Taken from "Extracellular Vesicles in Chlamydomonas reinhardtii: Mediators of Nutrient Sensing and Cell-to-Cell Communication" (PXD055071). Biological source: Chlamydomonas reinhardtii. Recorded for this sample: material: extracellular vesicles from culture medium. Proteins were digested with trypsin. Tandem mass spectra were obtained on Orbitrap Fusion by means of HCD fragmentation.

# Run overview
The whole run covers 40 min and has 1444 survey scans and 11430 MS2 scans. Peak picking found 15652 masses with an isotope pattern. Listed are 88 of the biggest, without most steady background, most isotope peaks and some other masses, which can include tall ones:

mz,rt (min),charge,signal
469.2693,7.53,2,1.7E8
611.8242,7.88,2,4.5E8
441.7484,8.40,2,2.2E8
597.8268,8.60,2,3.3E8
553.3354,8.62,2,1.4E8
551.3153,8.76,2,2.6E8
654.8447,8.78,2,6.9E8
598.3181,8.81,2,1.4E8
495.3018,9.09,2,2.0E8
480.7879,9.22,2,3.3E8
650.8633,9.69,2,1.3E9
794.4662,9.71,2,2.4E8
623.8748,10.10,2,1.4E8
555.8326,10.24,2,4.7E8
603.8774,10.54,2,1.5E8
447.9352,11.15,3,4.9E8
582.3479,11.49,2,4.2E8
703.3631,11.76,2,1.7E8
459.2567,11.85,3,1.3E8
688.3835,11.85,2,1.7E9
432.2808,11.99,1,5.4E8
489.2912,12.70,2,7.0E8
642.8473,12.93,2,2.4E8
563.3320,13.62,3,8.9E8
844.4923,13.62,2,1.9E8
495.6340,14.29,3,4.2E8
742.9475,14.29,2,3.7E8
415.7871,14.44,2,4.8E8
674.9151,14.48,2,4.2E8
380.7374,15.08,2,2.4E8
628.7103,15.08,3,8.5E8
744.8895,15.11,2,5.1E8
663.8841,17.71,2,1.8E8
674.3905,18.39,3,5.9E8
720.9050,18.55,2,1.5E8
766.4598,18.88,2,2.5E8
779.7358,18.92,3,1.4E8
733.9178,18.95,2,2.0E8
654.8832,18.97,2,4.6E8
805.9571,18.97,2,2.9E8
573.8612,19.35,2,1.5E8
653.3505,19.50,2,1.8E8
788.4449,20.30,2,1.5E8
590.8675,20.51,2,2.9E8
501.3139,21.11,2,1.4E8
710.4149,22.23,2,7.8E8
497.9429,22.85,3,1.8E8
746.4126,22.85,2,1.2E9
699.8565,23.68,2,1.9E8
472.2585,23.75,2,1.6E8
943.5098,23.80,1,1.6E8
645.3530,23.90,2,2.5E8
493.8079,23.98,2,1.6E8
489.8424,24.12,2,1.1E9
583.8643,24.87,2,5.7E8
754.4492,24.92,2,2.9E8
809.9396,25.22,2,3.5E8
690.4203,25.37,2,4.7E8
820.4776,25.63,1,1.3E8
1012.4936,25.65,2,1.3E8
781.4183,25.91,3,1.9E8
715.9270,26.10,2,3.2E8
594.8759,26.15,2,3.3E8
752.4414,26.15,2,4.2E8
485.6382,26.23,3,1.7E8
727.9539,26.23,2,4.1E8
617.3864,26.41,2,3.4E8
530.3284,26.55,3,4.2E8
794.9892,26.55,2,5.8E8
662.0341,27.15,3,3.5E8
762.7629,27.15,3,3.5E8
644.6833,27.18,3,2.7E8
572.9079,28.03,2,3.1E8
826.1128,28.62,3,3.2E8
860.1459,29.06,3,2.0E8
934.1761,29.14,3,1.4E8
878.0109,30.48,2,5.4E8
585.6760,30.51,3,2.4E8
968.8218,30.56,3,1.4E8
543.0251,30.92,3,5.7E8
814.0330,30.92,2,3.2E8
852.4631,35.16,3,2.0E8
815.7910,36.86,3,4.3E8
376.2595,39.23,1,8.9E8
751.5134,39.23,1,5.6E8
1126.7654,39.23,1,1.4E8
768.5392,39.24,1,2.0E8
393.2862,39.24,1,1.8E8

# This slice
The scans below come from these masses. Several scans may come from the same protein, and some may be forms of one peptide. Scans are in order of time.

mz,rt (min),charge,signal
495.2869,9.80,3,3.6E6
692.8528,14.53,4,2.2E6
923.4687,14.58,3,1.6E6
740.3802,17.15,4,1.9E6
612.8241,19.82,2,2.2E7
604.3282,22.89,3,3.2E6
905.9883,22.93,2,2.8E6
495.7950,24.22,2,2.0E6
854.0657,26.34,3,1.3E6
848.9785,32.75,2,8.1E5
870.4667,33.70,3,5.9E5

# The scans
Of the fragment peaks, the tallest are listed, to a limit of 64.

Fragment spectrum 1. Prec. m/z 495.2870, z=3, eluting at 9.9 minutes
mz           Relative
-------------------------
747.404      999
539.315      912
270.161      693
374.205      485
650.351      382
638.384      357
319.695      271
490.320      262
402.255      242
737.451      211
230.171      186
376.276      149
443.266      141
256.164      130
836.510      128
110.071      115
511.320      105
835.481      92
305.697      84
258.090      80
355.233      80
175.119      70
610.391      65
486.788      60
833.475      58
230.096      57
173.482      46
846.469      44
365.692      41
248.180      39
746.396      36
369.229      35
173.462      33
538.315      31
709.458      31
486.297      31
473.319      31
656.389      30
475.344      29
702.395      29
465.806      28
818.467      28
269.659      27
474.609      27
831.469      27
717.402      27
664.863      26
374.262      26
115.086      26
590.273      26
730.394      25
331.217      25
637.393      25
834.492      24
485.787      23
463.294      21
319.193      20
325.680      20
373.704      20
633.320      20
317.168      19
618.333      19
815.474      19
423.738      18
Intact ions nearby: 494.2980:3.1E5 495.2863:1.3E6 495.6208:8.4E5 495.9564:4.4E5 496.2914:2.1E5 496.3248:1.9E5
Marked peaks: 110.071 Imm-H, 230.096 int. PC[Carbamidomethyl]-28, 230.171 cleaved tag, 258.090 int. PC[Carbamidomethyl], 270.161 b3^2+, 317.168 y3-17^2+, 319.695 b4^2+, 325.680 y3^2+, 331.217 b1, 365.692 y4-17^2+, 369.229 b5^2+, 374.205 y4^2+, 374.262 a2, 376.276 y1, 402.255 b2, 423.738 y5^2+, 490.320 y2, 511.320 a3, 539.315 b3, 610.391 a4, 633.320 y3-17, 638.384 b4, 650.351 y3, 709.458 a5, 737.451 b5, 747.404 y4, 846.469 y5
Shortlist:
1) [TMT6plex]-TAHVVPC[Carbamidomethyl]NK[TMT6plex]: 0.99

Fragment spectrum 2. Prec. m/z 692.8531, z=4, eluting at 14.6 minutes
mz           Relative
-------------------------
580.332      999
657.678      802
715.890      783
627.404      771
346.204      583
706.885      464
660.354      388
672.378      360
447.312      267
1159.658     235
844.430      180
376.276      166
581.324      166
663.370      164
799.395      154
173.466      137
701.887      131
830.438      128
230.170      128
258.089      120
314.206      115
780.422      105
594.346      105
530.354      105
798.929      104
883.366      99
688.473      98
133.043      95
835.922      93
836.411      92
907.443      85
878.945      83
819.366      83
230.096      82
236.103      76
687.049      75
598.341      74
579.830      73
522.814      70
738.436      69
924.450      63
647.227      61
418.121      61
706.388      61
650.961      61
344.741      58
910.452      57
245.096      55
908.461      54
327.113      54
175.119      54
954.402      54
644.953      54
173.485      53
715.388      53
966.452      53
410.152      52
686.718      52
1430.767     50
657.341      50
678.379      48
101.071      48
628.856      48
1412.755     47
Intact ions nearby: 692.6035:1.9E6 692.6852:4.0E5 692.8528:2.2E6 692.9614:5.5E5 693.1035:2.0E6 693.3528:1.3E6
Marked peaks: 101.071 Imm-Q, 133.043 Imm-C(cam), 230.096 int. PC[Carbamidomethyl]-28, 230.170 cleaved tag, 245.096 int. PM[Oxidation], 258.089 int. PC[Carbamidomethyl], 314.206 y4-64^2+, 344.741 b2^2+, 346.204 y4^2+, 376.276 y1, 418.121 int. PC[Carbamidomethyl]C[Carbamidomethyl], 447.312 y2, 522.814 b5^2+, 530.354 y3-64, 580.332 b6^2+, 594.346 y3, 627.404 y4-64, 628.856 b7^2+, 647.227 int. PC[Carbamidomethyl]C[Carbamidomethyl]TQ, 663.370 b8-18^2+, 672.378 b8^2+, 688.473 b2, 706.885 b9-18^2+, 715.890 b9^2+, 835.922 b11-17^2+, 844.430 b11^2+, 924.450 b12^2+, 966.452 b13-17^2+, 1159.658 b6, 1412.755 b9-18, 1430.767 b9
Shortlist:
1) [TMT6plex]-TK[TMT6plex]PC[Carbamidomethyl]VDPSSPC[Carbamidomethyl]C[Carbamidomethyl]TQPM[Oxidation]AK[TMT6plex] selected as M+1: 0.98

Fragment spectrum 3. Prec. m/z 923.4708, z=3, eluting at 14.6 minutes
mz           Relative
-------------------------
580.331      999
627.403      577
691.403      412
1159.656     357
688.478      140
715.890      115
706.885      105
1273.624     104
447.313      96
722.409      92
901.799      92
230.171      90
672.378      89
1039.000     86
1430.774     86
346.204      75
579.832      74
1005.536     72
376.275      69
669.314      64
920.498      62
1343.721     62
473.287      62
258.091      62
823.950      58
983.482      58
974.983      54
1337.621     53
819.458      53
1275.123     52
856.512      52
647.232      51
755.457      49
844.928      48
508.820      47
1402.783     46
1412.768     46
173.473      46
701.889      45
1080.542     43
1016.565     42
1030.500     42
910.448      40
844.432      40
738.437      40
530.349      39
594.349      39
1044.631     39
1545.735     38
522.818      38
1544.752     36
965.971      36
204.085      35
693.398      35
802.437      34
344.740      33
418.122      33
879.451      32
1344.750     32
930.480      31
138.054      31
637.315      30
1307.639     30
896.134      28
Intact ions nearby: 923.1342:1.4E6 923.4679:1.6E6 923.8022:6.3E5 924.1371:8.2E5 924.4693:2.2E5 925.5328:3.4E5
Marked peaks: 230.171 cleaved tag, 258.091 int. PC[Carbamidomethyl], 344.740 b2^2+, 346.204 y4^2+, 376.275 y1, 418.122 int. PC[Carbamidomethyl]C[Carbamidomethyl], 447.313 y2, 473.287 b4^2+, 522.818 b5^2+, 530.349 y3-64, 580.331 b6^2+, 594.349 y3, 627.403 y4-64, 637.315 y9-64^2+, 647.232 int. PC[Carbamidomethyl]C[Carbamidomethyl]TQ, 669.314 y9^2+, 672.378 b8^2+, 688.478 b2, 691.403 y4, 706.885 b9-18^2+, 715.890 b9^2+, 755.457 y5-64, 802.437 y5-17, 819.458 y5, 844.432 b11^2+, 844.928 b11^2+ iso1, 856.512 y6-64, 901.799 precursor-64^3+, 965.971 b13-18^2+, 1039.000 b14^2+, 1044.631 b5, 1080.542 y7, 1159.656 b6, 1273.624 y9-64, 1337.621 y9, 1402.783 a9, 1412.768 b9-18, 1430.774 b9
Shortlist:
1) [TMT6plex]-TK[TMT6plex]PC[Carbamidomethyl]VDPSSPC[Carbamidomethyl]C[Carbamidomethyl]TQPM[Oxidation]AK[TMT6plex] selected as M+1: 0.99

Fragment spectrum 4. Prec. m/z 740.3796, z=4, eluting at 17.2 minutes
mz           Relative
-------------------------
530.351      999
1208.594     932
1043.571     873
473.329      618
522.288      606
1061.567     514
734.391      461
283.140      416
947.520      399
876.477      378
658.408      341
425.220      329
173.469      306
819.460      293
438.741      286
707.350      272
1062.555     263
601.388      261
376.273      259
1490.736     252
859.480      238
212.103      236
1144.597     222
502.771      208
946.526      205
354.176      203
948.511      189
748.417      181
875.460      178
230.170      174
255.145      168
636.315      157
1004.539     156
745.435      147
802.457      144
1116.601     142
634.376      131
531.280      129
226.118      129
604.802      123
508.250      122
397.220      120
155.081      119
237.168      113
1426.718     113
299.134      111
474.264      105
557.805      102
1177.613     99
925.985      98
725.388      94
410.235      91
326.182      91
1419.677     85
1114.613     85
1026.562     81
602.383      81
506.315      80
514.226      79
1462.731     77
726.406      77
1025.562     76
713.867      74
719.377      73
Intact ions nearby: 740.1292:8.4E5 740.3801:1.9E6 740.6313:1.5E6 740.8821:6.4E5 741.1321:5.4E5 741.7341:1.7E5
Marked peaks: 155.081 int. PG, 212.103 int. PGG, 226.118 int. GAP, 230.170 cleaved tag, 237.168 y2^2+, 283.140 int. PGGA, 299.134 int. PSGG, 354.176 int. PGAGA, 376.273 y1, 473.329 y2, 506.315 b2, 522.288 y10^2+, 530.351 y3, 557.805 y11^2+, 601.388 y4, 634.376 b3, 658.408 y5, 725.388 y16-18^2+, 734.391 y16^2+, 745.435 y6, 748.417 b5, 802.457 y7, 819.460 b6, 859.480 y8, 875.460 y20^2+, 876.477 b7, 946.526 y9, 947.520 b8, 1004.539 b9, 1025.562 y10-18, 1026.562 y10-18 iso1, 1043.571 y10, 1061.567 b10, 1114.613 y11, 1144.597 b11-64, 1208.594 b11, 1419.677 b14, 1462.731 a15, 1490.736 b15
Shortlist:
1) [TMT6plex]-LYQGGAGAGGM[Oxidation]PGGAPGAGAAPSGGSGAGPK[TMT6plex] selected as M+1: 0.99

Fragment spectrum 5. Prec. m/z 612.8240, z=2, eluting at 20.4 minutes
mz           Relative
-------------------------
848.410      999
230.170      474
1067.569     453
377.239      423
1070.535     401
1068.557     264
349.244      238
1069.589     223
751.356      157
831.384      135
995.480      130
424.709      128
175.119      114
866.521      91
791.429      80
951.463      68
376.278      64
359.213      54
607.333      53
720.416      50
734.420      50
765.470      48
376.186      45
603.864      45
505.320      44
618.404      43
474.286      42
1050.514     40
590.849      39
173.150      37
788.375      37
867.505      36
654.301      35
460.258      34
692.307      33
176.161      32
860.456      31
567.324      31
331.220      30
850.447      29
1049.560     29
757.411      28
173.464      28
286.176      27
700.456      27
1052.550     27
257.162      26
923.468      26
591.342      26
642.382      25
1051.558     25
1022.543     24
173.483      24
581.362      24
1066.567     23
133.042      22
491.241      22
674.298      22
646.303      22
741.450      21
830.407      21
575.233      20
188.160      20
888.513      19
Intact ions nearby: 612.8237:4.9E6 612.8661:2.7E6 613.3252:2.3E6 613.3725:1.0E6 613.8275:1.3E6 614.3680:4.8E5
Marked peaks: 133.042 Imm-C(cam), 175.119 y1, 230.170 cleaved tag, 257.162 y2-17, 349.244 a1, 376.186 y6^2+, 377.239 b1, 424.709 y7^2+, 474.286 b2, 491.241 y4, 575.233 int. PPYGC[Carbamidomethyl], 654.301 y5, 674.298 int. PPYGC[Carbamidomethyl]V, 751.356 y6, 791.429 b5, 831.384 y7-17, 848.410 y7, 923.468 a6, 951.463 b6
Shortlist:
1) [TMT6plex]-FPPYGC[Carbamidomethyl]VR: 0.99

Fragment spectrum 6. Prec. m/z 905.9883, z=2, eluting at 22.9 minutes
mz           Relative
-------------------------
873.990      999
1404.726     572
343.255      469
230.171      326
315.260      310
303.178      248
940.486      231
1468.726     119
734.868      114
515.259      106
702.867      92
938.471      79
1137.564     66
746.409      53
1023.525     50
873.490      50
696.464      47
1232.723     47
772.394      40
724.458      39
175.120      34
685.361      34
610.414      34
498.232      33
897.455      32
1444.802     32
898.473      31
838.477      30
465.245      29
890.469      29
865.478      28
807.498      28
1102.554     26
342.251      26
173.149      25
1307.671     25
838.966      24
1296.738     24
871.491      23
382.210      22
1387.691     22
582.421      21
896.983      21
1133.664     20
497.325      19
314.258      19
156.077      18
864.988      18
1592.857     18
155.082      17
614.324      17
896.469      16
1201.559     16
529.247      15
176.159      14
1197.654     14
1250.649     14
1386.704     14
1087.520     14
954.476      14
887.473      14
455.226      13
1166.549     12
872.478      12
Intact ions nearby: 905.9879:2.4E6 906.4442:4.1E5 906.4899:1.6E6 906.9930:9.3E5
Marked peaks: 175.120 y1, 230.171 cleaved tag, 303.178 y3, 315.260 a1, 343.255 b1, 382.210 int. PGLN, 497.325 b3, 498.232 y5-17, 515.259 y5, 529.247 int. PGLNM[Oxidation], 582.421 a4, 610.414 b4, 614.324 y6, 685.361 y7, 696.464 a5, 702.867 y15-64^2+, 724.458 b5, 734.868 y15^2+, 772.394 y8, 807.498 b6-64, 871.491 b6, 873.990 precursor-64^2+, 896.983 precursor-18^2+, 940.486 y10, 1023.525 y11-64, 1087.520 y11, 1137.564 y12-64, 1197.654 b10, 1201.559 y12, 1232.723 b11-64, 1250.649 y13-64, 1296.738 b11, 1307.671 y14-64, 1404.726 y15-64, 1444.802 b13-64, 1468.726 y15
Shortlist:
1) [TMT6plex]-IPGLNM[Oxidation]PASAVPDAGR: 0.99

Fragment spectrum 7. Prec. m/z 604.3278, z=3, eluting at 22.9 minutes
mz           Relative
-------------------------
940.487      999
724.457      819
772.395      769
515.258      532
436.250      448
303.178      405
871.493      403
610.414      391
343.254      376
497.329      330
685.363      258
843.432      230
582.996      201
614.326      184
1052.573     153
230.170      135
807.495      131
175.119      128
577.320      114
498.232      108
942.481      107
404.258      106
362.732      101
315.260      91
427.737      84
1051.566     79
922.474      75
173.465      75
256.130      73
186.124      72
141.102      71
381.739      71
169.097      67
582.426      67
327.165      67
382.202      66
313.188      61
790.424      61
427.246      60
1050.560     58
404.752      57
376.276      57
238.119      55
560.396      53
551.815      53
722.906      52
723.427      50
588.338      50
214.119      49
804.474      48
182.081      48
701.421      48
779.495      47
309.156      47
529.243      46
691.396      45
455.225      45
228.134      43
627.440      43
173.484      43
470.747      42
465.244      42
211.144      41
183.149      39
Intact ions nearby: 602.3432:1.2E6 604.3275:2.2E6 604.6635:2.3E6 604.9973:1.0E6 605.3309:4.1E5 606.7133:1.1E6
The same neutral mass as scan 6, at another charge and at about the same time. Recurring here: scan 6's b6, y1, y3, y5, y6, y7, y8 and y10.
Marked peaks: 141.102 int. PA-28, 169.097 int. PA, 175.119 y1, 228.134 int. LN, 230.170 cleaved tag, 238.119 int. PAS-18, 256.130 int. PAS, 303.178 y3, 315.260 a1, 327.165 int. PASA, 343.254 b1, 470.747 y10^2+, 497.329 b3, 498.232 y5-17, 515.258 y5, 529.243 int. PGLNM[Oxidation], 582.996 precursor-64^3+, 610.414 b4, 614.326 y6, 685.363 y7, 724.457 b5, 772.395 y8, 807.495 b6-64, 843.432 y9, 871.493 b6, 922.474 y10-18, 940.487 y10
Shortlist:
1) [TMT6plex]-IPGLNM[Oxidation]PASAVPDAGR: 0.99

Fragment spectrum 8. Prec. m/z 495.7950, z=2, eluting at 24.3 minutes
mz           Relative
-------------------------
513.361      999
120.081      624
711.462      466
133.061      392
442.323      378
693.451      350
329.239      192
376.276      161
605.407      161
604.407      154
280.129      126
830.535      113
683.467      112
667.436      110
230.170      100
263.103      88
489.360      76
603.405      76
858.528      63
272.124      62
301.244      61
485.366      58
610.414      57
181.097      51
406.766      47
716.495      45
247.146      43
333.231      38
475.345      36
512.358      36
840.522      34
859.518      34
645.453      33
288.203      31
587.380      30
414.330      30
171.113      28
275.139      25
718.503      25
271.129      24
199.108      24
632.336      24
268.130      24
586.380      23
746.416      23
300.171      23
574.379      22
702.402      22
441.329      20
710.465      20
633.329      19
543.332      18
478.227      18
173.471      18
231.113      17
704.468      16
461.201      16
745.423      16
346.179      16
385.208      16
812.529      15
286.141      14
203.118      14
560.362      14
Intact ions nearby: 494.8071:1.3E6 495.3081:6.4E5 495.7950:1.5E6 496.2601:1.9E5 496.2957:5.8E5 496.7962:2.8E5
Marked peaks: 120.081 Imm-F, 133.061 y1, 171.113 int. PT-28, 181.097 int. PT-18, 199.108 int. PT, 230.170 cleaved tag, 263.103 y2-17, 280.129 y2, 301.244 a1, 329.239 b1, 346.179 int. PTF, 414.330 a2, 442.323 b2, 461.201 y4-17, 478.227 y4, 485.366 a3, 513.361 b3, 610.414 b4, 683.467 a5, 693.451 b5-18, 711.462 b5, 830.535 a6, 840.522 b6-18, 858.528 b6
Shortlist:
1) [TMT6plex]-VLAPTFN: 0.98

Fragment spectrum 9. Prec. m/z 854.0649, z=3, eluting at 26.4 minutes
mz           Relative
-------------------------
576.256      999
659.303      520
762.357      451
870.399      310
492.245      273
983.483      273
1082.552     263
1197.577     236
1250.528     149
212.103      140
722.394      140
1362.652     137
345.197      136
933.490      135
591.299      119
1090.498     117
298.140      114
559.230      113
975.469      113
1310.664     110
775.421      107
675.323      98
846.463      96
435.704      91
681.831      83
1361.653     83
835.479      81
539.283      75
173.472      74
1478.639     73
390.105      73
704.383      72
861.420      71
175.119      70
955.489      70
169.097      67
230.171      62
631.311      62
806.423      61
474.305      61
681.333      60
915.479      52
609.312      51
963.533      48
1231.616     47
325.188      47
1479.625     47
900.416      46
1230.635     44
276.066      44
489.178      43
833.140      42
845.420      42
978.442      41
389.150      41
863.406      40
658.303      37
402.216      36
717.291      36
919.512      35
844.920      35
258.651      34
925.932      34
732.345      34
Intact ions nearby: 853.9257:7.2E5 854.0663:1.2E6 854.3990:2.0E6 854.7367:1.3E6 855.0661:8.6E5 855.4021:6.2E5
Marked peaks: 175.119 y1, 212.103 int. PN, 230.171 cleaved tag, 276.066 int. C[Carbamidomethyl]D, 325.188 int. PNL, 345.197 b1, 389.150 int. DLC[Carbamidomethyl], 390.105 int. C[Carbamidomethyl]DN, 402.216 b2, 489.178 int. C[Carbamidomethyl]DNV, 539.283 int. PNLVD, 559.230 y5-17, 576.256 y5, 631.311 a4, 658.303 y6-17, 659.303 b4, 675.323 y6, 762.357 y7, 861.420 y8, 870.399 b6, 955.489 a7, 975.469 y9, 983.483 b7, 1082.552 b8, 1090.498 y10, 1197.577 b9, 1250.528 y11, 1310.664 b10, 1478.639 y13
Shortlist:
1) [TMT6plex]-N[Deamidated]GPC[Carbamidomethyl]PNLVDLC[Carbamidomethyl]DNVSVPGSC[Carbamidomethyl]R: 0.99

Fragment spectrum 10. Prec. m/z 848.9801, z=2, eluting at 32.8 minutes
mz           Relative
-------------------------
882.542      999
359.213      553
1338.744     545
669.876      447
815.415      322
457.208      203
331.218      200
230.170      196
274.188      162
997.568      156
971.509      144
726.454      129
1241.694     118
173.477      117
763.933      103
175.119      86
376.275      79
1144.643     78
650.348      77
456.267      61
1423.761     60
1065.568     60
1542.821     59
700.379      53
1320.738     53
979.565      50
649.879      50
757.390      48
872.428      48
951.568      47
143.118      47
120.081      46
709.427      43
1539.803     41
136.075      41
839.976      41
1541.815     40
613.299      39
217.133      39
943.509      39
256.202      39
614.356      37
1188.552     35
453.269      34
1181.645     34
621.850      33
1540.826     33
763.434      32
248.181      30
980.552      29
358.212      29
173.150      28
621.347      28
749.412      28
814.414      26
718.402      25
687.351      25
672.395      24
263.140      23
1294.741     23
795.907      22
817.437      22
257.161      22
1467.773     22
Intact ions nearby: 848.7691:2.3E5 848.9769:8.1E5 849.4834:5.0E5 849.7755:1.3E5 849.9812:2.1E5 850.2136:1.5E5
Marked peaks: 120.081 Imm-F, 175.119 y1, 230.170 cleaved tag, 257.161 y2-17, 274.188 y2, 331.218 a1, 359.213 b1, 453.269 int. PLLE, 456.267 b2, 457.208 int. PPFN[Deamidated], 613.299 int. PPFN[Deamidated]GV, 621.347 y11^2+, 621.850 y11^2+ iso1, 669.876 y12^2+, 672.395 a4, 700.379 b4, 709.427 y6-17, 726.454 y6, 815.415 b5, 839.976 precursor-18^2+, 872.428 b6, 882.542 y8, 943.509 a7, 971.509 b7, 979.565 y9-18, 980.552 y9-17, 997.568 y9, 1144.643 y10, 1181.645 b9, 1241.694 y11, 1294.741 b10, 1320.738 y12-18, 1338.744 y12, 1423.761 b11
Shortlist:
1) [TMT6plex]-EPPFN[Deamidated]GVPLLEVR: 0.99

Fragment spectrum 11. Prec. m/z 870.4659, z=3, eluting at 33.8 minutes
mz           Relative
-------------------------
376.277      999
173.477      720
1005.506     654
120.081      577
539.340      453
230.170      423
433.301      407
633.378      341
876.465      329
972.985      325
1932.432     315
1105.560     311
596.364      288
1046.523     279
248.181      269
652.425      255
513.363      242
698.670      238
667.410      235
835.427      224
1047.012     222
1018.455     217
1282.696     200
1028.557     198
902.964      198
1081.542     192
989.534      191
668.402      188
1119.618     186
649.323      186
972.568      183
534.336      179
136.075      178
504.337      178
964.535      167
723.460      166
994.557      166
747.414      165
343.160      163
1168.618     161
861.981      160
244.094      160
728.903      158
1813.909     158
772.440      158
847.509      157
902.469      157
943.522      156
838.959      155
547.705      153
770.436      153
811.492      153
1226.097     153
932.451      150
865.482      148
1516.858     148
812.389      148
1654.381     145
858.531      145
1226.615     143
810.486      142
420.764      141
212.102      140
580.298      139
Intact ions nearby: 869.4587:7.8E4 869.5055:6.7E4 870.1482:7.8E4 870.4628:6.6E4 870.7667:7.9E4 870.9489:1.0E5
Marked peaks: 120.081 Imm-F, 136.075 Imm-Y, 230.170 cleaved tag, 376.277 y1, 513.363 b3, 539.340 y2, 652.425 y3, 723.460 y4, 810.486 y5, 811.492 y5 iso1, 858.531 b6, 972.568 b7, 1119.618 b8, 1168.618 y8, 1282.696 b9
Shortlist:
1) [TMT6plex]-VLAPTFNFYGTDDQSAIYK[TMT6plex] selected as M+1: 0.99

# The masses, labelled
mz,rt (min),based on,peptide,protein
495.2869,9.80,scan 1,[TMT6plex]-TAHVVPC[Carbamidomethyl]NK[TMT6plex],Pherophorin domain-containing protein (A0A2K3CPL3)
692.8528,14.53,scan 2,[TMT6plex]-TK[TMT6plex]PC[Carbamidomethyl]VDPSSPC[Carbamidomethyl]C[Carbamidomethyl]TQPM[Oxidation]AK[TMT6plex] selected as M+1,Pherophorin domain-containing protein (A0A2K3CPL3)
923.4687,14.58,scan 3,[TMT6plex]-TK[TMT6plex]PC[Carbamidomethyl]VDPSSPC[Carbamidomethyl]C[Carbamidomethyl]TQPM[Oxidation]AK[TMT6plex] selected as M+1,Pherophorin domain-containing protein (A0A2K3CPL3)
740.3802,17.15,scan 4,[TMT6plex]-LYQGGAGAGGM[Oxidation]PGGAPGAGAAPSGGSGAGPK[TMT6plex] selected as M+1,a variant or close relative of HSP70
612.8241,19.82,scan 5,[TMT6plex]-FPPYGC[Carbamidomethyl]VR,Pherophorin domain-containing protein (A0A2K3CPL3)
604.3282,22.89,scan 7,[TMT6plex]-IPGLNM[Oxidation]PASAVPDAGR,Pherophorin domain-containing protein (A0A2K3CPL3)
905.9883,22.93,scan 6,[TMT6plex]-IPGLNM[Oxidation]PASAVPDAGR,Pherophorin domain-containing protein (A0A2K3CPL3)
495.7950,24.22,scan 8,[TMT6plex]-VLAPTFN,Pherophorin domain-containing protein (A0A2K3CPL3)
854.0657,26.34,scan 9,[TMT6plex]-N[Deamidated]GPC[Carbamidomethyl]PNLVDLC[Carbamidomethyl]DNVSVPGSC[Carbamidomethyl]R,Pherophorin domain-containing protein (A0A2K3CPL3)
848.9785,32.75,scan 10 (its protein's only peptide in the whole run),[TMT6plex]-EPPFN[Deamidated]GVPLLEVR,Protein kinase domain-containing protein (A0A2K3DIA9) (rests on one peptide)
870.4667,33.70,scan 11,[TMT6plex]-VLAPTFNFYGTDDQSAIYK[TMT6plex] selected as M+1,Pherophorin domain-containing protein (A0A2K3CPL3)

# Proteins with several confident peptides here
- Scans 1, 2, 3, 5, 6, 7, 8, 9 and 11: 7 peptides of Pherophorin domain-containing protein (CHLRE_17g710300v5, A0A2K3CPL3). These scans cover residues 59-66, 89-97, 135-153, 176-196, 644-661 and 695-710 of its 763 residues.